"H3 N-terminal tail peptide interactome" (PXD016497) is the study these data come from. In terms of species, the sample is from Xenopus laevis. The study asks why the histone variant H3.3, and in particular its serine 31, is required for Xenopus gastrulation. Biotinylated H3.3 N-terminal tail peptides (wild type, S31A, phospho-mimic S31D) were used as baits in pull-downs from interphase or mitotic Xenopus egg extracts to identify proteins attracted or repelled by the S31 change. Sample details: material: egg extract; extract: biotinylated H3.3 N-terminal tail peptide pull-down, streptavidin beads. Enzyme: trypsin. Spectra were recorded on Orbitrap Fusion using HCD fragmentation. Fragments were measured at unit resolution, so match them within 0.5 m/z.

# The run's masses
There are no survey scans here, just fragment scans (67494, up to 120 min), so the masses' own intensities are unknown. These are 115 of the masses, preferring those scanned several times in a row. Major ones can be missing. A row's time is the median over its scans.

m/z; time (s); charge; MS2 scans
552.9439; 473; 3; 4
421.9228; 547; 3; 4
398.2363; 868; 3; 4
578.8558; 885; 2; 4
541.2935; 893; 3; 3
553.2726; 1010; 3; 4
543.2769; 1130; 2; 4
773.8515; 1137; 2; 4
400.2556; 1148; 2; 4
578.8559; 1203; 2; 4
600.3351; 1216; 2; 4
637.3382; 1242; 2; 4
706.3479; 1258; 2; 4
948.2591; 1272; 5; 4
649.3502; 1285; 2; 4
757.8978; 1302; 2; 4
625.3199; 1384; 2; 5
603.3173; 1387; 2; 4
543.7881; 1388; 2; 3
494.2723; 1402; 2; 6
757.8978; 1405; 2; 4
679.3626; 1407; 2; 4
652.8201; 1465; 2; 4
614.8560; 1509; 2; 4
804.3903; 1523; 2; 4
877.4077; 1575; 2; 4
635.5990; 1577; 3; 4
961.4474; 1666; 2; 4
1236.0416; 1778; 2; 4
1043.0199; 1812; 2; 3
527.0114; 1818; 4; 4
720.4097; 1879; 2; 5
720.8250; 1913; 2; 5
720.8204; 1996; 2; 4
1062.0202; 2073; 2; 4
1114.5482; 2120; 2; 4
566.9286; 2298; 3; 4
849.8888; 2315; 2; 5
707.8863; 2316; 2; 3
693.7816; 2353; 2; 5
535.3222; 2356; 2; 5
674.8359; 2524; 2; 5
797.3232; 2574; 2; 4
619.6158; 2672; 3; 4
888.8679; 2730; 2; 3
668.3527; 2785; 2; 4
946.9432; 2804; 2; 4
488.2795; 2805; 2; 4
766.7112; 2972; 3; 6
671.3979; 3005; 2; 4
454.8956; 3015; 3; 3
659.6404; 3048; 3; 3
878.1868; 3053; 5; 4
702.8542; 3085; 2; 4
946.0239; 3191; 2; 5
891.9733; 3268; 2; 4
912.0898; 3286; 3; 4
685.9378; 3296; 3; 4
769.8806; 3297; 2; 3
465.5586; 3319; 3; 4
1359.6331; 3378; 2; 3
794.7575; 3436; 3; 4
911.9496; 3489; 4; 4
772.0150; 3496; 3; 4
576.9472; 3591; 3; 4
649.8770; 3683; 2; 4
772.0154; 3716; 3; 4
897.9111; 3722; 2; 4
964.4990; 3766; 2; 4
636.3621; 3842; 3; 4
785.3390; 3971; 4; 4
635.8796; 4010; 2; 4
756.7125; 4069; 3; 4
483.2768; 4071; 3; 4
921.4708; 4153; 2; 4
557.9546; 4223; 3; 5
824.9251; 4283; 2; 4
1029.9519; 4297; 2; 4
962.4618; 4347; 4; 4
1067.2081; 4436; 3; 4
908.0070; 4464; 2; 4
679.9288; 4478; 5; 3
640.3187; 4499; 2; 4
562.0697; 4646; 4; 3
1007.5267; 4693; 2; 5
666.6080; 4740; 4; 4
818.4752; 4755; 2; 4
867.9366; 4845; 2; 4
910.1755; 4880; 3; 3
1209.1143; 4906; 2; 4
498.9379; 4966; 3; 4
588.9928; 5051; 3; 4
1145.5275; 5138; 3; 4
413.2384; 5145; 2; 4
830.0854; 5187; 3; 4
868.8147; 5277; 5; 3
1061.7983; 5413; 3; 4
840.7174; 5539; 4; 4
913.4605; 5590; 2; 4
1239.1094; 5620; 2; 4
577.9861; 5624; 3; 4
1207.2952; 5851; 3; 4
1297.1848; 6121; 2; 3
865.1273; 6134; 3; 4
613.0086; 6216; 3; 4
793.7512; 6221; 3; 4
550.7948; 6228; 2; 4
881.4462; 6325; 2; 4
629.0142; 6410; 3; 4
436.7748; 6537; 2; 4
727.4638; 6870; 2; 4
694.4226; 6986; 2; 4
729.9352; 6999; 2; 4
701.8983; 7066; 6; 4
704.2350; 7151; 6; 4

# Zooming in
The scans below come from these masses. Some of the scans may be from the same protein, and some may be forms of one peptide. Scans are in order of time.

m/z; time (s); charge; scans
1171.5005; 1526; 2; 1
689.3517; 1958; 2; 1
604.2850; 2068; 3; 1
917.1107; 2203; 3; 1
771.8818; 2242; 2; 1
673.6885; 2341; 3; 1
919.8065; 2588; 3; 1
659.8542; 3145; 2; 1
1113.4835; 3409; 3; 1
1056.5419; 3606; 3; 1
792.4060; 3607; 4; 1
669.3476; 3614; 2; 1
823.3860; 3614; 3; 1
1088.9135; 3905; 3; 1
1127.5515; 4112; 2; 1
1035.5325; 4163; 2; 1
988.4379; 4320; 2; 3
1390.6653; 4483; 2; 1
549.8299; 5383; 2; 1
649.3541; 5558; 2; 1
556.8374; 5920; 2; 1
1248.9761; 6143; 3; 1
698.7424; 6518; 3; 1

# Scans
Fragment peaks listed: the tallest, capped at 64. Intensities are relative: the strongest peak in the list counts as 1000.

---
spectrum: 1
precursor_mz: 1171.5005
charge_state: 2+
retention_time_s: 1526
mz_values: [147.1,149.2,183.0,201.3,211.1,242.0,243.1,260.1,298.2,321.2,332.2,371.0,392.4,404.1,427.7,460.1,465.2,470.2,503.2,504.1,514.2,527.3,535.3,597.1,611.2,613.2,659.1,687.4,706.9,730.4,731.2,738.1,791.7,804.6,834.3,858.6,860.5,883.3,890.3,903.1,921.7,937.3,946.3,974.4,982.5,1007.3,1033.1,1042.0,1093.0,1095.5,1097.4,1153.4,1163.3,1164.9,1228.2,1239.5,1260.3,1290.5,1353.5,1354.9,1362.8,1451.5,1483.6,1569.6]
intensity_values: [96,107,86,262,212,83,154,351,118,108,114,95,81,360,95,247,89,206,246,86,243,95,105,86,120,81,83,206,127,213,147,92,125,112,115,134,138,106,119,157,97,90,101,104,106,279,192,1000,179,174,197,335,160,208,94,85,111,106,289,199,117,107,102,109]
Putative peptide: MQPLSTDSEGGGSSSSSDEVQEK
Confidence: confident, 99%
Protein: a variant or close relative of Serine/threonine-protein kinase atr (atr, Q9DE14)
Assignments: 147.1 is y1 +K, 404.1 is y3 +QE, 503.2 is y4 +V, 834.3 is y7 +SDE, 1095.5 is y10 +SSS, 1239.5 is y12 +GS, 1353.5 is y14 +GG, 1569.6 is y16 +SE, 1042.0 is y21^2+, 260.1 is b2 +MQ, 470.2 is b4 +PL, 242.0 is b2-H2O, 243.1 is b2-NH3, 504.1 is y4 isotope

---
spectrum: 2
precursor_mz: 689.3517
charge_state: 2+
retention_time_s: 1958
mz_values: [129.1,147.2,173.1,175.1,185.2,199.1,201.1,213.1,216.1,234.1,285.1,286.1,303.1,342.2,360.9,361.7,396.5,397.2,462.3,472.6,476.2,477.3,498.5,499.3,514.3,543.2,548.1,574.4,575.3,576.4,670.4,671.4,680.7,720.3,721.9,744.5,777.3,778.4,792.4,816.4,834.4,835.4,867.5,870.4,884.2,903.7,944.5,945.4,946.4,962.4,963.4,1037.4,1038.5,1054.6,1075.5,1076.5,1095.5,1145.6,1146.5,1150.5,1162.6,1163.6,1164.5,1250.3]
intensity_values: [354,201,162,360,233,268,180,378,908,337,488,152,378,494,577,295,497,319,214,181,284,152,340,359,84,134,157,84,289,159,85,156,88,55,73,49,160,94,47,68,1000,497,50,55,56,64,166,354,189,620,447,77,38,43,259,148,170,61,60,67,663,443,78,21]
Putative peptide: SQSLQGSDLSLSR
Confidence: confident, 99%
Protein: Cullin-9 (XELAEV_18026429mg, A0A974HIR8)
Assignments: 175.1 is y1 +R, 462.3 is y4 +SLS, 575.3 is y5 +L, 777.3 is y7 +SD, 834.4 is y8 +G, 962.4 is y9 +Q, 1075.5 is y10 +L, 1162.6 is y11 +S, 216.1 is b2 +SQ, 303.1 is b3 +S, 816.4 is y8-H2O, 944.5 is y9-H2O, 1145.6 is y11-NH3, 199.1 is b2-NH3, 285.1 is b3-H2O, 778.4 is y7 isotope, 835.4 is y8 isotope, 963.4 is y9 isotope, 1076.5 is y10 isotope, 1163.6 is y11 isotope

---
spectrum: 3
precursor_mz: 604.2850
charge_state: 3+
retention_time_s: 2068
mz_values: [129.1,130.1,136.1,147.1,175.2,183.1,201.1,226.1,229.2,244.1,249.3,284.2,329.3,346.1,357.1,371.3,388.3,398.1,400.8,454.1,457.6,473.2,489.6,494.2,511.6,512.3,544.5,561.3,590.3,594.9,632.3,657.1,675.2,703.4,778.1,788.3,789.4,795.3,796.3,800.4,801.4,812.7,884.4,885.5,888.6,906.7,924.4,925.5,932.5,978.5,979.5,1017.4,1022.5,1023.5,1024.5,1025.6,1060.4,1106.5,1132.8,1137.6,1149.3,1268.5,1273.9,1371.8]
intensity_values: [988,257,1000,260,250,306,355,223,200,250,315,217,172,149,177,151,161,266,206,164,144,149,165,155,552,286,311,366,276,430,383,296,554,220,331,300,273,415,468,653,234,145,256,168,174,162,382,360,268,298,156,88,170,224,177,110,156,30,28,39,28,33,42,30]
Putative peptide: HSEASYIVEYAYNHK
Confidence: confident, 99%
Protein: Pumilio homolog 3 (pum3.S, Q6DFI0)
Assignments: 147.1 is y1 +K, 284.2 is y2 +H, 398.1 is y3 +N, 561.3 is y4 +Y, 632.3 is y5 +A, 795.3 is y6 +Y, 924.4 is y7 +E, 1023.5 is y8 +V, 675.2 is b6, 788.3 is b7 +I, 590.3 is b10^2+ +VEY, 129.1 is y1-H2O, 494.2 is b5-H2O, 512.3 is y8^2+ or b5, 136.1 is imm Y, 1024.5 is y8 isotope

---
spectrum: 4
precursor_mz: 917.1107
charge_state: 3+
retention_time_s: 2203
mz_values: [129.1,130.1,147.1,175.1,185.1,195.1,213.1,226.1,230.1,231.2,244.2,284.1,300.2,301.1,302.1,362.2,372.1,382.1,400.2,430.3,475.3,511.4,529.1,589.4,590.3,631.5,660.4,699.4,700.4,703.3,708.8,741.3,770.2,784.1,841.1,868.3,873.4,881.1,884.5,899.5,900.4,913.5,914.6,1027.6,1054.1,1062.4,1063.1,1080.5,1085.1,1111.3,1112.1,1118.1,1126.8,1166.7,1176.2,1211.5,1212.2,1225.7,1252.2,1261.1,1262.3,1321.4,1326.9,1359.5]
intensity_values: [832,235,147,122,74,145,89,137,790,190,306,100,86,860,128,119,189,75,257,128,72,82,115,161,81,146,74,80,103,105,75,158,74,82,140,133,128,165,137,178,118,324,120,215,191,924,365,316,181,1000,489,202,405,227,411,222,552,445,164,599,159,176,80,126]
Putative peptide: TQAVEPQSSHSFLKES[Phospho]PVQGGLQSK
Confidence: probable, 85%
Protein: Cullin-9 (XELAEV_18026429mg, A0A974HIR8)
Assignments: 147.1 is y1 +K, 362.2 is y3 +QS, 475.3 is y4 +L, 589.4 is y6 +GG, 913.5 is y9 +PVQ, 1080.5 is y10 +S[Phospho], 1111.3 is y20^2+, 741.3 is y20^3+, 784.1 is y21^3+ +E, 1261.1 is y23^2+ +AV, 841.1 is y23^3+, 230.1 is b2 +TQ, 301.1 is b3 +A, 400.2 is b4 +V, 129.1 is y1-H2O, 699.4 is y7-H2O, 700.4 is y7-NH3, 1126.8 is y21-H3PO4^2+, 1166.7 is y21-H2O^2+, 1211.5 is y23-H3PO4^2+, 213.1 is b2-NH3, 284.1 is b3-NH3, 382.1 is b4-H2O, 1062.4 is y19^2+ or y20-H3PO4^2+, 884.5 is precursor-H3PO4^3+, 590.3 is y6 isotope, 914.6 is y9 isotope

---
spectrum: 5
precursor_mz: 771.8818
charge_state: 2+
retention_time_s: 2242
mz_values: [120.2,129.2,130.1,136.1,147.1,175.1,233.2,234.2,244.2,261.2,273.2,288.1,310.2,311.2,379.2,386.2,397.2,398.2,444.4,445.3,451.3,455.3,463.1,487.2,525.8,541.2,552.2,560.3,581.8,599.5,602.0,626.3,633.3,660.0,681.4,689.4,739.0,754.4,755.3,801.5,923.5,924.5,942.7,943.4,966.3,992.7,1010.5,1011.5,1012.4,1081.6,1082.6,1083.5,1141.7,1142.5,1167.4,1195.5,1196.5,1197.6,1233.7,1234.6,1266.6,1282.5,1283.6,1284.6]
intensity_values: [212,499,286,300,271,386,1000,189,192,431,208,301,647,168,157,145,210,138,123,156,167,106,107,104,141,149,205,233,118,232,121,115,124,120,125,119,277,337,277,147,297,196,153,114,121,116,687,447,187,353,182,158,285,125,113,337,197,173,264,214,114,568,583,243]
Putative peptide: FLSNASENQTYLR
Confidence: confident, 99%
Protein: Serine/threonine-protein kinase atr (atr, Q9DE14)
Assignments: 175.1 is y1 +R, 288.1 is y2 +L, 451.3 is y3 +Y, 552.2 is y4 +T, 923.5 is y7 +ENQ, 1010.5 is y8 +S, 1081.6 is y9 +A, 541.2 is y9^2+, 1195.5 is y10 +N, 1282.5 is y11 +S, 261.2 is b2 +FL, 233.2 is a2, 136.1 is imm Y, 924.5 is y7 isotope, 1011.5 is y8 isotope, 1082.6 is y9 isotope, 1196.5 is y10 isotope

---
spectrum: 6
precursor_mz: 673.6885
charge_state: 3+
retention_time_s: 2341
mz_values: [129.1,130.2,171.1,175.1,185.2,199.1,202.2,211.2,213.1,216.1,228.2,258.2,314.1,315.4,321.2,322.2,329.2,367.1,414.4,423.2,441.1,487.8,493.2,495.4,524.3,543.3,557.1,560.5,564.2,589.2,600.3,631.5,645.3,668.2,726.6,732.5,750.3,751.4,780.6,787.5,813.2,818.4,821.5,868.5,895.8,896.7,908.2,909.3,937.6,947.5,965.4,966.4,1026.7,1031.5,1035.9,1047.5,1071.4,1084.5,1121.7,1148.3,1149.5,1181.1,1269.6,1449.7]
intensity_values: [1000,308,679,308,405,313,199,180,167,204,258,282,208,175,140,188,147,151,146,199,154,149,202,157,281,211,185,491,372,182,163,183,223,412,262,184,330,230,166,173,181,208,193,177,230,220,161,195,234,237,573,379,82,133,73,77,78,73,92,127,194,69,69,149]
Putative peptide: INTNKPLSSVGSAWATASSK
Confidence: confident, 99%
Protein: RING-type E3 ubiquitin transferase (XELAEV_18047749mg, A0A974BVT5)
Assignments: 321.2 is y3 +SSK, 493.2 is y5 +TA, 564.2 is y6 +A, 750.3 is y7 +W, 821.5 is y8 +A, 908.2 is y9 +S, 965.4 is y10 +G, 228.2 is b2 +IN, 329.2 is b3 +T, 668.2 is b6 +NKP, 868.5 is b8 +LS, 600.3 is b12^2+, 1269.6 is b13 +A, 129.1 is y1-H2O, 216.1 is y2-H2O, 1047.5 is y11-NH3, 543.3 is a5, 966.4 is y10 isotope

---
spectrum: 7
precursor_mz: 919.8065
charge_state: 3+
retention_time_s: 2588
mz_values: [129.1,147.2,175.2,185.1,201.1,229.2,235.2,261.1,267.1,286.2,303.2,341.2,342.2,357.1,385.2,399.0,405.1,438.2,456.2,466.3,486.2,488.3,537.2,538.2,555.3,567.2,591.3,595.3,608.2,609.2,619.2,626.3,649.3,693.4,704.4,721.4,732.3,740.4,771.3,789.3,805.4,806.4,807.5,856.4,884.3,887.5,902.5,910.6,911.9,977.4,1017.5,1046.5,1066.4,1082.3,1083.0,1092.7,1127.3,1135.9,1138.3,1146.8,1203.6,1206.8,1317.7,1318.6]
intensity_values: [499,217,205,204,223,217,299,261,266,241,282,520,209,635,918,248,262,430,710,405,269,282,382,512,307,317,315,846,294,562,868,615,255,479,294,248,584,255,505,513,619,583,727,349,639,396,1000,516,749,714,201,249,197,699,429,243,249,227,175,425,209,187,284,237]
Putative peptide: SLQHEPLPDKPVVNGTLADEENLNK
Confidence: confident, 98%
Protein: Double-stranded RNA-binding protein Staufen homolog 1 (stau1.S, A0A8J1LZT1)
Assignments: 147.2 is y1 +K, 261.1 is y2 +N, 488.3 is y4 +NL, 1203.6 is y11, 1317.7 is y12 +N, 977.4 is y18^2+, 1082.3 is y20^2+ +PL, 1146.8 is y21^2+ +E, 201.1 is b2 +SL, 466.3 is b4 +QH, 595.3 is b5 +E, 805.4 is b7 +PL, 902.5 is b8 +P, 1017.5 is b9 +D, 538.2 is b15^3+, 1135.9 is b21^2+, 129.1 is y1-H2O, 1318.6 is y12 isotope

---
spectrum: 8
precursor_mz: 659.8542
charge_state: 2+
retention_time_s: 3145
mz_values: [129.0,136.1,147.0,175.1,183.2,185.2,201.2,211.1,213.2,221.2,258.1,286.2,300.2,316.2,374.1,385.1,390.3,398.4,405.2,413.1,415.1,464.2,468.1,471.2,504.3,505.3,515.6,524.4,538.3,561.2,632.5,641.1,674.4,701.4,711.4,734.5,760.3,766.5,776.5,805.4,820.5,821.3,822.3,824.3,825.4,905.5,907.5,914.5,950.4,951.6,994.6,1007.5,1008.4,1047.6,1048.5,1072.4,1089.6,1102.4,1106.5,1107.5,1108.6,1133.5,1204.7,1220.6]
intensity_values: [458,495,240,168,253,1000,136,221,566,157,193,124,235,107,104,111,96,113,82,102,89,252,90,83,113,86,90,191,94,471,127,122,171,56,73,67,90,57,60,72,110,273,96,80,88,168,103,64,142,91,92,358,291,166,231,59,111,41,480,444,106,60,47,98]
Putative peptide: VIVGEFLGNGEGK
Confidence: confident, 98%
Protein: Double-stranded RNA-binding protein Staufen homolog 1 (stau1.S, A0A8J1LZT1)
Assignments: 147.0 is y1 +K, 390.3 is y4 +GEG, 504.3 is y5 +N, 561.2 is y6 +G, 674.4 is y7 +L, 821.3 is y8 +F, 950.4 is y9 +E, 1007.5 is y10 +G, 1106.5 is y11 +V, 213.2 is b2 +VI, 129.0 is y1-H2O, 316.2 is y3-NH3, 185.2 is a2, 822.3 is y8 isotope, 951.6 is y9 isotope, 1008.4 is y10 isotope

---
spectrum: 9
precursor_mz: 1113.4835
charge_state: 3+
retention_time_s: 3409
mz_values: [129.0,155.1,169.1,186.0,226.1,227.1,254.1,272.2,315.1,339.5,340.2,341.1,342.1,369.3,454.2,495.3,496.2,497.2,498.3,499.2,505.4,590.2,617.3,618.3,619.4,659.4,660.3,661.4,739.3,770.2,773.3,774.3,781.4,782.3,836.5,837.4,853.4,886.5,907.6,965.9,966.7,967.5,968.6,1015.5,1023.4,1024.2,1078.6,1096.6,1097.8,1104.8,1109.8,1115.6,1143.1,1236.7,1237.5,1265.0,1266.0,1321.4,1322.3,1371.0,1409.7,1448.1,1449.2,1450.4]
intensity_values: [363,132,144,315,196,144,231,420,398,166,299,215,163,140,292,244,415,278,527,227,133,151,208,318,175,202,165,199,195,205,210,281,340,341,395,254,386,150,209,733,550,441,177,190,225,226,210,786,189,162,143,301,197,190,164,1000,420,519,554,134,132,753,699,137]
Putative peptide: GQEEPGVLGGEEDDEEEEEEDEAPKLPEPR via the M+1 peak
Confidence: probable, 90%
Protein: LOC100049094 protein (tcf25.L, A3KMT4)
Assignments: 272.2 is y2 +PR, 498.3 is y4 +PE, 739.3 is y6 +KL, 836.5 is y7 +P, 907.6 is y8 +A, 1409.7 is y12, 1078.6 is y18^2+, 1143.1 is y19^2+ +E, 1321.4 is y23^2+, 1371.0 is y24^2+ +V, 1448.1 is y26^2+ +PG, 965.9 is y26^3+, 186.0 is b2 +GQ, 315.1 is b3 +E, 254.1 is y2-H2O, 169.1 is b2-NH3, 499.2 is y4 isotope, 837.4 is y7 isotope

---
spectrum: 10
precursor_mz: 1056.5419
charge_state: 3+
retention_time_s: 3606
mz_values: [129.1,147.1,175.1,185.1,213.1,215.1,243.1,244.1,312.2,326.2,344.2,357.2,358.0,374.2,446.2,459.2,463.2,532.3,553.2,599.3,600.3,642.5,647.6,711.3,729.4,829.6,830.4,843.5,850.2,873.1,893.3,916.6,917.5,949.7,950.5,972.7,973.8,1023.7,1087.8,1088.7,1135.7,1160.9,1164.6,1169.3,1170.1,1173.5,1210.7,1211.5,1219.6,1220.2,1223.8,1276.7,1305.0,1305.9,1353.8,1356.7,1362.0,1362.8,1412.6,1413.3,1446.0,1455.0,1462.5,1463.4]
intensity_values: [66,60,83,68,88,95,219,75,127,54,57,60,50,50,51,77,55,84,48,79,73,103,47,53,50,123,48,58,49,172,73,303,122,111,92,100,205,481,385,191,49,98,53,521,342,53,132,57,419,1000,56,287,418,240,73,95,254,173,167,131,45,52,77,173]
Putative peptide: IETTNGLTYQTISSGSTESRPLLYIEHR via the M+1 peak
Confidence: probable, 90%
Protein: LOC100049094 protein (tcf25.L, A3KMT4)
Assignments: 175.1 is y1 +R, 312.2 is y2 +H, 642.5 is y10^2+, 829.6 is y14^2+, 873.1 is y15^2+ +S, 916.6 is y16^2+ +S, 1023.7 is y18^2+ +TI, 1087.8 is y19^2+ +Q, 1219.6 is y21^2+ +TY, 1305.0 is y23^2+ +GL, 1362.0 is y24^2+ +N, 243.1 is b2 +IE, 344.2 is b3 +T, 729.4 is b7, 1210.7 is y21-H2O^2+, 326.2 is b3-H2O, 711.3 is b7-H2O, 215.1 is a2, 1169.3 is y20^2+ or b22^2+, 1412.6 is y11 or y25^2+

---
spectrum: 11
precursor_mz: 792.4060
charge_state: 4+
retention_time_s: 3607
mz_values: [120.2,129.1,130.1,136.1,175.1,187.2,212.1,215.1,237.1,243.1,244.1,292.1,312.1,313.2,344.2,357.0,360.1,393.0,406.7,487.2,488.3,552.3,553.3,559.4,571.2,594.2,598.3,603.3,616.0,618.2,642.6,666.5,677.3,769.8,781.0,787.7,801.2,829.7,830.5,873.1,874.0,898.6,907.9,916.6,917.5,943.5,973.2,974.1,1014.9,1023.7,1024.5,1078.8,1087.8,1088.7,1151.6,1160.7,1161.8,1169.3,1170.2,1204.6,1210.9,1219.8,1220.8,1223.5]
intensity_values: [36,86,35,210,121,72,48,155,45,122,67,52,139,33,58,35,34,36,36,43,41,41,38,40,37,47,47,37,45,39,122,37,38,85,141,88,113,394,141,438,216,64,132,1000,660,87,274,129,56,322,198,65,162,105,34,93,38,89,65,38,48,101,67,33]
Putative peptide: IETTNGLTYQTISSGSTESRPLLYIEHR
Confidence: confident, 99%
Protein: LOC100049094 protein (tcf25.L, A3KMT4)
Assignments: 175.1 is y1 +R, 312.1 is y2 +H, 943.5 is y7, 642.6 is y10^2+ +SRP, 801.2 is y13^2+ +STE, 829.7 is y14^2+ +G, 873.1 is y15^2+ +S, 916.6 is y16^2+ +S, 973.2 is y17^2+ +I, 1023.7 is y18^2+ +T, 1087.8 is y19^2+ +Q, 1219.8 is y21^2+ +TY, 243.1 is b2 +IE, 344.2 is b3 +T, 598.3 is b6-H2O, 1204.6 is b11-H2O, 215.1 is a2, 1169.3 is y20^2+ or b22^2+, 136.1 is imm Y

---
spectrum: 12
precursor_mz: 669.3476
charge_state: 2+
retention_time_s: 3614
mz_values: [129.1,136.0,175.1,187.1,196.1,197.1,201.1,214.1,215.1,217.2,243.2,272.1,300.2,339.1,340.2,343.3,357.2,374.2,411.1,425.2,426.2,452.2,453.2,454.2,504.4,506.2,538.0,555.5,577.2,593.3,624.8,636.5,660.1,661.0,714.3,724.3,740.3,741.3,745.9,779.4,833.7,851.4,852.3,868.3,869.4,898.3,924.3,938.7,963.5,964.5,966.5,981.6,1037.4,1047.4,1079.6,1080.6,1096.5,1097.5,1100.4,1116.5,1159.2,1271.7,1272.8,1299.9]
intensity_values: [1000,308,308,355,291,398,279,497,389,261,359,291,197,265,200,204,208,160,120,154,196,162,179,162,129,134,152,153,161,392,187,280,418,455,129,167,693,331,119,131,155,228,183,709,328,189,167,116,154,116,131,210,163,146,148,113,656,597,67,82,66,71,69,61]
Putative peptide: QIDIQFSYAPR
Confidence: confident, 99%
Protein: RING-type E3 ubiquitin transferase (XELAEV_18047749mg, A0A974BVT5)
Assignments: 175.1 is y1 +R, 272.1 is y2 +P, 343.3 is y3 +A, 506.2 is y4 +Y, 593.3 is y5 +S, 740.3 is y6 +F, 868.3 is y7 +Q, 981.6 is y8 +I, 1096.5 is y9 +D, 357.2 is b3 +QID, 851.4 is y7-NH3, 963.5 is y8-H2O, 339.1 is b3-H2O, 452.2 is b4-H2O, 453.2 is b4-NH3, 214.1 is a2, 660.1 is precursor-H2O^2+, 136.0 is imm Y, 741.3 is y6 isotope, 869.4 is y7 isotope

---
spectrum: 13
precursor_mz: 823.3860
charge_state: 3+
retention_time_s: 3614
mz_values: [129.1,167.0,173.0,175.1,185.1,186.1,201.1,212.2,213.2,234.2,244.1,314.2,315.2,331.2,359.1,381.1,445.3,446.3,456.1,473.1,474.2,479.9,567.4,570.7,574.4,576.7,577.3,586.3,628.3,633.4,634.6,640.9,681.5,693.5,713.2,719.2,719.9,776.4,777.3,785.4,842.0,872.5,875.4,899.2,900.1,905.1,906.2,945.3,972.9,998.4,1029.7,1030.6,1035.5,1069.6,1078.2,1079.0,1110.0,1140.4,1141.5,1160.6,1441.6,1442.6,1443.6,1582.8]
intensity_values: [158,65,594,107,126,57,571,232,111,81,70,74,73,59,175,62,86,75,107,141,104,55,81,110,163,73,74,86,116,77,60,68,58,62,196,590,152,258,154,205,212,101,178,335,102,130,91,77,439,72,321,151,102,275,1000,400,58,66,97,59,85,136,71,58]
Putative peptide: SLLPNFNLQGEDHQEGDEAGAAR
Confidence: confident, 99%
Protein: LOC100049094 protein (tcf25.L, A3KMT4)
Assignments: 175.1 is y1 +R, 445.3 is y5, 574.4 is y6 +E, 875.4 is y9 +EGD, 1140.4 is y11 +HQ, 570.7 is y11^2+, 381.1 is y11^3+, 628.3 is y12^2+ +D, 1441.6 is y14 +GE, 785.4 is y15^2+ +Q, 842.0 is y16^2+ +L, 899.2 is y17^2+ +N, 972.9 is y18^2+ +F, 1029.7 is y19^2+ +N, 1078.2 is y20^2+ +P, 719.2 is y20^3+, 201.1 is b2 +SL, 314.2 is b3 +L, 776.4 is y15-H2O^2+, 173.0 is a2

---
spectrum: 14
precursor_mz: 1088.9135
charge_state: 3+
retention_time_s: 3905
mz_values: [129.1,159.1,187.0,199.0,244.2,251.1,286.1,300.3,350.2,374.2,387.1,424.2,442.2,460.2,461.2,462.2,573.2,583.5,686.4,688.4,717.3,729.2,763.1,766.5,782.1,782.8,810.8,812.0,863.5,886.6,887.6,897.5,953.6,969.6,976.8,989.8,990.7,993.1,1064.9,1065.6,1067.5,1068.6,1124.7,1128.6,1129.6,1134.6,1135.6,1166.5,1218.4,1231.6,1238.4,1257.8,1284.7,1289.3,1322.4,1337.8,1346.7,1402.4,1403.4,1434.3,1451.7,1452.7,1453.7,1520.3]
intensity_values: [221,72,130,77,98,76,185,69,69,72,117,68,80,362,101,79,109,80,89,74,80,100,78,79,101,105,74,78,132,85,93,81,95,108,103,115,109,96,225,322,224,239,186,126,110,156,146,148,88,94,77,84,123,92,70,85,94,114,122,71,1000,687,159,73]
Putative peptide: KRPGHSSILSAPSSSAGTEQGVLETVLLPMGR via the M+2 peak
Confidence: probable, 85%
Protein: Cullin-9 (XELAEV_18026429mg, A0A974HIR8)
Assignments: 460.2 is y4, 573.2 is y5 +L, 686.4 is y6 +L, 886.6 is y8 +TV, 1128.6 is y10 +LE, 1284.7 is y12 +GV, 1064.9 is y21^2+, 863.5 is b8, 1134.6 is b11 +LSA, 1231.6 is b12 +P, 782.8 is b16^2+, 810.8 is b17^2+ +G, 989.8 is b20^2+ +TEQ, 1124.7 is b23^2+ +GVL, 1289.3 is b26^2+ +ETV, 897.5 is b27^3+ +L, 1402.4 is b28^2+ +L, 442.2 is y4-H2O, 461.2 is y4 isotope, 1129.6 is y10 isotope

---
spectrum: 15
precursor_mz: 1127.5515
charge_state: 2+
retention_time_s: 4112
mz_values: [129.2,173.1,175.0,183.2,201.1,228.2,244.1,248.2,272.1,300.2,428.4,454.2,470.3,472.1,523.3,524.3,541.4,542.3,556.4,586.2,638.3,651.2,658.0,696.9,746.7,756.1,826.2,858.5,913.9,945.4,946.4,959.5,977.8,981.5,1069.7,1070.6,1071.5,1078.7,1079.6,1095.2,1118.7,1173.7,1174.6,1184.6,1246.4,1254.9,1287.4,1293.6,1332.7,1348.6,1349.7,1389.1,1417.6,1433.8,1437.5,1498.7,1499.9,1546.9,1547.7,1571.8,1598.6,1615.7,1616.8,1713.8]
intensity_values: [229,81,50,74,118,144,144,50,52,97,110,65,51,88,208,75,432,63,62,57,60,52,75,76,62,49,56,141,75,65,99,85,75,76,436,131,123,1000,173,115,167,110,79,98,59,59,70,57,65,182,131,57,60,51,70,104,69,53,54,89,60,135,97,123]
Putative peptide: SIVKLPTS[Phospho]PEYGQGMNPISR
Confidence: likely, 80%
Also possible: SIVKLPT[Phospho]SPEYGQGMNPISR (unlikely, 10%)
The site of the modification is ambiguous.
Protein: Double-stranded RNA-binding protein Staufen homolog 1 (stau1.S, A0A8J1LZT1)
Assignments (first sequence): 175.0 is y1 +R, 472.1 is y4 +PIS, 586.2 is y5 +N, 959.5 is y9, 1348.6 is y12 +PEY, 1713.8 is y15 +PTS[Phospho], 913.9 is y16^2+ +L, 201.1 is b2 +SI, 300.2 is b3 +V, 428.4 is b4 +K, 541.4 is b5 +L, 638.3 is b6 +P, 244.1 is y2-H2O, 454.2 is y4-H2O, 1417.6 is y13-H3PO4, 1498.7 is y13-NH3, 1598.6 is y14-H2O, 1615.7 is y15-H3PO4, 183.2 is b2-H2O, 523.3 is b5-H2O, 1254.9 is b12-H3PO4, 173.1 is a2, 272.1 is a3, 1078.7 is precursor-H3PO4^2+, 1118.7 is precursor-H2O^2+, 542.3 is b5 isotope, 1349.7 is y12 isotope, 1499.9 is y13-NH3 isotope

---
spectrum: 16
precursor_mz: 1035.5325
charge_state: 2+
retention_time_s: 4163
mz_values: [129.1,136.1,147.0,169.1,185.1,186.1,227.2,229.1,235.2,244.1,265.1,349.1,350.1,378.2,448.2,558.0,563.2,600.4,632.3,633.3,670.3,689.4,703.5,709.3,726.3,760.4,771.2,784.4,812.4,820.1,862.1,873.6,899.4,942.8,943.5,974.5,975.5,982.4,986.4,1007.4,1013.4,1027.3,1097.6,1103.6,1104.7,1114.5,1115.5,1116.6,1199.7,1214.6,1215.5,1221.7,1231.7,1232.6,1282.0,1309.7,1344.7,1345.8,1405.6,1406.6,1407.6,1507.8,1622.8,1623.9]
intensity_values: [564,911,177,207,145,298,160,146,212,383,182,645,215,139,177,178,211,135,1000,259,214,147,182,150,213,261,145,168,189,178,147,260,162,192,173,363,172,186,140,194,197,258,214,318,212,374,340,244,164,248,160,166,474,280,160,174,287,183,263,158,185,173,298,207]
Putative peptide: NAYVDYIQETLKPGMTVK
Confidence: confident, 99%
Protein: Cullin-9 (XELAEV_18026429mg, A0A974HIR8)
Assignments: 147.0 is y1 +K, 632.3 is y6, 760.4 is y7 +K, 873.6 is y8 +L, 974.5 is y9 +T, 1103.6 is y10 +E, 1231.7 is y11 +Q, 1344.7 is y12 +I, 1507.8 is y13 +Y, 1622.8 is y14 +D, 812.4 is y14^2+, 186.1 is b2 +NA, 349.1 is b3 +Y, 448.2 is b4 +V, 563.2 is b5 +D, 726.3 is b6 +Y, 129.1 is y1-H2O, 229.1 is y2-NH3, 1214.6 is y11-NH3, 169.1 is b2-NH3, 709.3 is b6-NH3, 136.1 is imm Y, 350.1 is b3 isotope, 633.3 is y6 isotope, 975.5 is y9 isotope, 1104.7 is y10 isotope, 1215.5 is y11-NH3 isotope, 1232.6 is y11 isotope, 1345.8 is y12 isotope, 1623.9 is y14 isotope

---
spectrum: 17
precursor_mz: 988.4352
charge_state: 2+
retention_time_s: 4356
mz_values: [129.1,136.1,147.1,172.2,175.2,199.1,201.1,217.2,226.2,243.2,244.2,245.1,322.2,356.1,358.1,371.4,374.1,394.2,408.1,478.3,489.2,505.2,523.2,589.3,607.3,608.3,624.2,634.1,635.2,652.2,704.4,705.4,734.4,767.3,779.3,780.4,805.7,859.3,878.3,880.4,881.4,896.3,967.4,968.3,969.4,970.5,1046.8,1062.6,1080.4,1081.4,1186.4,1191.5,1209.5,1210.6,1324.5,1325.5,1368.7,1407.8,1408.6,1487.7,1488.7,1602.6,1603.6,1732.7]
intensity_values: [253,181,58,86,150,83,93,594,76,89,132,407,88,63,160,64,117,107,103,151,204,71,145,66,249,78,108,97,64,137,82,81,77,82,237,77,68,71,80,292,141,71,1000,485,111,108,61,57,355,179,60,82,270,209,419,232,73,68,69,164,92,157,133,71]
Putative peptide: MLEDYDEISTGDEGVFR
Confidence: confident, 99%
Protein: Cullin-9 (XELAEV_18026429mg, A0A974HIR8)
Assignments: 175.2 is y1 +R, 322.2 is y2 +F, 478.3 is y4 +GV, 607.3 is y5 +E, 779.3 is y7 +GD, 880.4 is y8 +T, 967.4 is y9 +S, 1080.4 is y10 +I, 1209.5 is y11 +E, 1324.5 is y12 +D, 1487.7 is y13 +Y, 1602.6 is y14 +D, 245.1 is b2 +ML, 374.1 is b3 +E, 489.2 is b4 +D, 652.2 is b5 +Y, 767.3 is b6 +D, 896.3 is b7 +E, 589.3 is y5-H2O, 1062.6 is y10-H2O, 1191.5 is y11-H2O, 356.1 is b3-H2O, 634.1 is b5-H2O, 878.3 is b7-H2O, 217.2 is a2, 624.2 is a5, 136.1 is imm Y, 608.3 is y5 isotope, 780.4 is y7 isotope, 881.4 is y8 isotope, 968.3 is y9 isotope, 1081.4 is y10 isotope, 1210.6 is y11 isotope, 1325.5 is y12 isotope, 1488.7 is y13 isotope, 1603.6 is y14 isotope

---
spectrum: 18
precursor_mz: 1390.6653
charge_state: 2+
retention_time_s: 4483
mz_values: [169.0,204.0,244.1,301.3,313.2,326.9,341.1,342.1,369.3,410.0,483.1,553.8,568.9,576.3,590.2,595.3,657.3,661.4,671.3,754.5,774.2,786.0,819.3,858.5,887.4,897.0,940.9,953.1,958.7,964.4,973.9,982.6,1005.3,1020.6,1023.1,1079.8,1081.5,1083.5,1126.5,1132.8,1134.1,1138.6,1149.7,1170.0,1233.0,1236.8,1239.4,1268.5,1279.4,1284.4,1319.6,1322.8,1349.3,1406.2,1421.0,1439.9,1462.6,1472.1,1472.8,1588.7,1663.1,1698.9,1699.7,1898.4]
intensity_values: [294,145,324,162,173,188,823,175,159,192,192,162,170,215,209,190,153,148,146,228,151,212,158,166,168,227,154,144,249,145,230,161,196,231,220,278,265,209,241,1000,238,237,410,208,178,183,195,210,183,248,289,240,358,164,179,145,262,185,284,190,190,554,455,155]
Putative peptide: no confident match

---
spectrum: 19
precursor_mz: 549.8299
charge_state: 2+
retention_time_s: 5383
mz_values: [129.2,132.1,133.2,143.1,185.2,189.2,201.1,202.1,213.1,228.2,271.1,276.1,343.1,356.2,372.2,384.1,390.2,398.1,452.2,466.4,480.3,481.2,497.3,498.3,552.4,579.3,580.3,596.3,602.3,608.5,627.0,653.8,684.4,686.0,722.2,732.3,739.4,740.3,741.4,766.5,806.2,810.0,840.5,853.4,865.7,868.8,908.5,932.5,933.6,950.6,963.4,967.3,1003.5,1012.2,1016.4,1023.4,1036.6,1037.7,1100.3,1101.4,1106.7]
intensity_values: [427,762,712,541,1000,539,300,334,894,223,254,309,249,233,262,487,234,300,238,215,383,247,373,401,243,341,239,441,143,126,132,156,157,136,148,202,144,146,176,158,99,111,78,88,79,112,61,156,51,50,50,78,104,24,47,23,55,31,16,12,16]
Putative peptide: VLIGNVLNSGI
Confidence: confident, 99%
Protein: a variant or close relative of Cell division control protein (cdc6.S, P79946)
Assignments: 132.1 is y1 +I, 189.2 is y2 +G, 276.1 is y3 +S, 390.2 is y4 +N, 602.3 is y6 +VL, 213.1 is b2 +VL, 497.3 is b5 +IGN, 596.3 is b6 +V, 372.2 is y4-H2O, 480.3 is b5-NH3, 579.3 is b6-NH3, 950.6 is b10-NH3, 185.2 is a2

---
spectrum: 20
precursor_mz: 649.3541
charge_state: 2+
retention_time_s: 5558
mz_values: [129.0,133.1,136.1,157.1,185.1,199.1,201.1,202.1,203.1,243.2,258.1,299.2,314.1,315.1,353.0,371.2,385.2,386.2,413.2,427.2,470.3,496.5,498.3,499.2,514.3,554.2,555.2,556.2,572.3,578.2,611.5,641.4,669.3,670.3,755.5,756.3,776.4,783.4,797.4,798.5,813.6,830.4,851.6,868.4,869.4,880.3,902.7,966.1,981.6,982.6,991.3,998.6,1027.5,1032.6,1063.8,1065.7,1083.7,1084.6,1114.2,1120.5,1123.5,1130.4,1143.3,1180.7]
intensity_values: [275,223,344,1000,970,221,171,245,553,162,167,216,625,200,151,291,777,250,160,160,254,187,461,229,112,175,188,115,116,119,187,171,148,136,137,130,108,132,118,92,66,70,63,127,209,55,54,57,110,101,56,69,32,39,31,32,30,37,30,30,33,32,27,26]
Putative peptide: AIEALIEQLNSP
Confidence: confident, 99%
Protein: Pumilio homolog 3 (pum3.S, Q6DFI0)
Assignments: 203.1 is y2 +SP, 185.1 is b2 +AI, 314.1 is b3 +E, 385.2 is b4 +A, 498.3 is b5 +L, 611.5 is b6 +I, 868.4 is b8 +EQ, 981.6 is b9 +L, 299.2 is y3-H2O, 413.2 is y4-NH3, 669.3 is y6-H2O, 783.4 is y7-NH3, 851.6 is b8-NH3, 157.1 is a2, 470.3 is a5, 386.2 is b4 isotope

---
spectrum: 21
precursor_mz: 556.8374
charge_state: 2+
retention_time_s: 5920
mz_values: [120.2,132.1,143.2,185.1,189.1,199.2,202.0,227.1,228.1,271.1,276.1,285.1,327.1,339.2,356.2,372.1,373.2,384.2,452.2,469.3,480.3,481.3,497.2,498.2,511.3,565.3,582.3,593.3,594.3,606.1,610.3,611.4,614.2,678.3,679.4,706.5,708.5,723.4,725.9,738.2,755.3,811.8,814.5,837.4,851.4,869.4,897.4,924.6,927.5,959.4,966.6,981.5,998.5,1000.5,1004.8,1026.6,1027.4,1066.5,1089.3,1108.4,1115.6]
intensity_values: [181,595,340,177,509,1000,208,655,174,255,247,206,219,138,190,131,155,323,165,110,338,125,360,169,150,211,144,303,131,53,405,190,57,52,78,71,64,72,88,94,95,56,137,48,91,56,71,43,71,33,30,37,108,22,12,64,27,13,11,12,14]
Putative peptide: LLIGNVLNSGI
Confidence: confident, 99%
Protein: Cell division control protein (cdc6.S, P79946)
Assignments: 132.1 is y1 +I, 189.1 is y2 +G, 276.1 is y3 +S, 227.1 is b2 +LL, 511.3 is b5 +IGN, 610.3 is b6 +V, 723.4 is b7 +L, 837.4 is b8 +N, 924.6 is b9 +S, 372.1 is y4-H2O, 373.2 is y4-NH3, 755.3 is y8-H2O, 869.4 is y9-NH3, 593.3 is b6-NH3, 706.5 is b7-NH3, 199.2 is a2, 594.3 is b6-NH3 isotope, 611.4 is b6 isotope

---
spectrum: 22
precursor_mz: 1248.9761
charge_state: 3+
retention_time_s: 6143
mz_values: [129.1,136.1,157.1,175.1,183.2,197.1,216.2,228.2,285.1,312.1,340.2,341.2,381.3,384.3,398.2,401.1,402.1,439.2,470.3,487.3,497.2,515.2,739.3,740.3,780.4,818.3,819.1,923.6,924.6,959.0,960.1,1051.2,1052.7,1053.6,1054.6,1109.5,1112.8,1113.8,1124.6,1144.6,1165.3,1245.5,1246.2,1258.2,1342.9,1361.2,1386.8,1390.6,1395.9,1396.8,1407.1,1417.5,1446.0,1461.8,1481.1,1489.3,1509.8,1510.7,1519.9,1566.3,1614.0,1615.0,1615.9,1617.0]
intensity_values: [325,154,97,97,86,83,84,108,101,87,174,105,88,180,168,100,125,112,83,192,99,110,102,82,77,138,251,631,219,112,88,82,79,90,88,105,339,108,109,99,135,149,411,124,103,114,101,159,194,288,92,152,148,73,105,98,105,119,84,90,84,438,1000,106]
Putative peptide: GVSSALPLEVTAQPVLGYDPLPPSDSIMSYTRPER via the M+2 peak
Confidence: probable, 90%
Protein: LOC100049094 protein (tcf25.L, A3KMT4)
Assignments: 175.1 is y1 +R, 401.1 is y3 +PE, 923.6 is y16^2+, 1245.5 is y22^2+, 1395.9 is y25^2+ +TAQ, 1509.8 is y27^2+ +EV, 1566.3 is y28^2+ +L, 1615.0 is y29^2+ +P, 157.1 is b2 +GV, 402.1 is b5 +SSA, 515.2 is b6 +L, 1461.8 is b29^2+, 1053.6 is y18-H2O^2+, 1386.8 is y25-H2O^2+, 497.2 is b6-H2O, 129.1 is a2, 216.2 is a3, 487.3 is a6, 384.3 is b5-H2O or y3-NH3, 136.1 is imm Y

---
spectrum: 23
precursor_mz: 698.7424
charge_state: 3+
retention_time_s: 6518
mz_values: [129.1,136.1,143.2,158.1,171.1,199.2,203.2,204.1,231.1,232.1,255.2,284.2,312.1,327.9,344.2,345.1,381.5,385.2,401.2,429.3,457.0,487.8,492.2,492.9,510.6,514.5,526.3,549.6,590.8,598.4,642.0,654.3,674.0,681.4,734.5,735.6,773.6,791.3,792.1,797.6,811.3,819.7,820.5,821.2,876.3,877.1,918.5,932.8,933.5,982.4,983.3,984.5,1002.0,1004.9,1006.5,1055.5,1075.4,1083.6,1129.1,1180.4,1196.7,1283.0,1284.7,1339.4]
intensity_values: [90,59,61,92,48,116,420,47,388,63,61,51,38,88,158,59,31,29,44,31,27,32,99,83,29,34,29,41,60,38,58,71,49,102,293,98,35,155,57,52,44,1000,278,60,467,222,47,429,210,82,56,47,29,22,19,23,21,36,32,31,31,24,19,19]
Putative peptide: MVLIGIANALDLTDRILPR
Confidence: confident, 99%
Protein: Cell division control protein (cdc6.S, P79946)
Assignments: 385.2 is y3 +LPR, 327.9 is y5^2+ +RI, 492.2 is y8^2+ +LTD, 642.0 is y11^2+ +ALD, 734.5 is y13^2+ +AN, 791.3 is y14^2+ +I, 819.7 is y15^2+ +G, 876.3 is y16^2+ +I, 932.8 is y17^2+ +L, 982.4 is y18^2+ +V, 231.1 is b2 +MV, 344.2 is b3 +L, 158.1 is y1-NH3, 255.2 is y2-NH3, 203.2 is a2, 429.3 is a4

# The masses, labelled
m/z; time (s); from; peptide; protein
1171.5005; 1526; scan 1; MQPLSTDSEGGGSSSSSDEVQEK; a variant or close relative of atr
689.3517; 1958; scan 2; SQSLQGSDLSLSR; Cullin-9 (A0A974HIR8)
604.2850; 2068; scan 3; HSEASYIVEYAYNHK; pum3.S
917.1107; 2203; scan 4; TQAVEPQSSHSFLKES[Phospho]PVQGGLQSK; Cullin-9 (A0A974HIR8)
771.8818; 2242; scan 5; FLSNASENQTYLR; atr
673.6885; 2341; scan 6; INTNKPLSSVGSAWATASSK; RING-type E3 ubiquitin transferase (A0A974BVT5)
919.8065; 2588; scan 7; SLQHEPLPDKPVVNGTLADEENLNK; stau1.S
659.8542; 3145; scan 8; VIVGEFLGNGEGK; stau1.S
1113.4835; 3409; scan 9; GQEEPGVLGGEEDDEEEEEEDEAPKLPEPR via the M+1 peak; tcf25.L
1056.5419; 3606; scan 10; IETTNGLTYQTISSGSTESRPLLYIEHR via the M+1 peak; tcf25.L
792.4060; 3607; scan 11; IETTNGLTYQTISSGSTESRPLLYIEHR; tcf25.L
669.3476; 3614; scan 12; QIDIQFSYAPR; RING-type E3 ubiquitin transferase (A0A974BVT5)
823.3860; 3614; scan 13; SLLPNFNLQGEDHQEGDEAGAAR; tcf25.L
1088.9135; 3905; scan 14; KRPGHSSILSAPSSSAGTEQGVLETVLLPMGR via the M+2 peak; Cullin-9 (A0A974HIR8)
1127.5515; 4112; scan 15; SIVKLPTS[Phospho]PEYGQGMNPISR (site uncertain); stau1.S
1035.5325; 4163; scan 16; NAYVDYIQETLKPGMTVK; Cullin-9 (A0A974HIR8)
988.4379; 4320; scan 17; MLEDYDEISTGDEGVFR; Cullin-9 (A0A974HIR8)
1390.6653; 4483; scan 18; unassigned; -
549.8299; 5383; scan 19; VLIGNVLNSGI; a variant or close relative of cdc6.S
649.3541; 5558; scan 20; AIEALIEQLNSP; pum3.S
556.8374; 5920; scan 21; LLIGNVLNSGI; cdc6.S
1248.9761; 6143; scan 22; GVSSALPLEVTAQPVLGYDPLPPSDSIMSYTRPER via the M+2 peak; tcf25.L
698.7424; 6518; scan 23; MVLIGIANALDLTDRILPR; cdc6.S

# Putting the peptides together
- Scans 1 and 5: 2 peptides of Serine/threonine-protein kinase atr (atr, Q9DE14) or of its close relatives.
- Scans 2, 4, 14, 16 and 17: 5 peptides of Cullin-9 (XELAEV_18026429mg, A0A974HIR8). These scans cover residues 374-408, 576-600, 1715-1727 and 1942-1973 of its 2503 residues.
- Scans 3 and 20: 2 peptides of Pumilio homolog 3 (pum3.S, Q6DFI0). These scans cover residues 242-256 and 631-642 of its 642 residues.
- Scans 6 and 12: 2 peptides of RING-type E3 ubiquitin transferase (XELAEV_18047749mg, A0A974BVT5). These scans cover residues 268-278 and 492-511 of its 910 residues.
- Scans 7, 8 and 15: 3 peptides of Double-stranded RNA-binding protein Staufen homolog 1 (stau1.S, A0A8J1LZT1). These scans cover residues 277-301, 338-350 and 389-408 of its 713 residues.
- Scans 9, 10, 11, 13 and 22: 4 peptides of LOC100049094 protein (tcf25.L, A3KMT4). These scans cover residues 15-44, 152-179, 563-597 and 613-635 of its 675 residues.
- Scans 19, 21 and 23: 3 peptides of Cell division control protein (cdc6.S, P79946) or of its close relatives.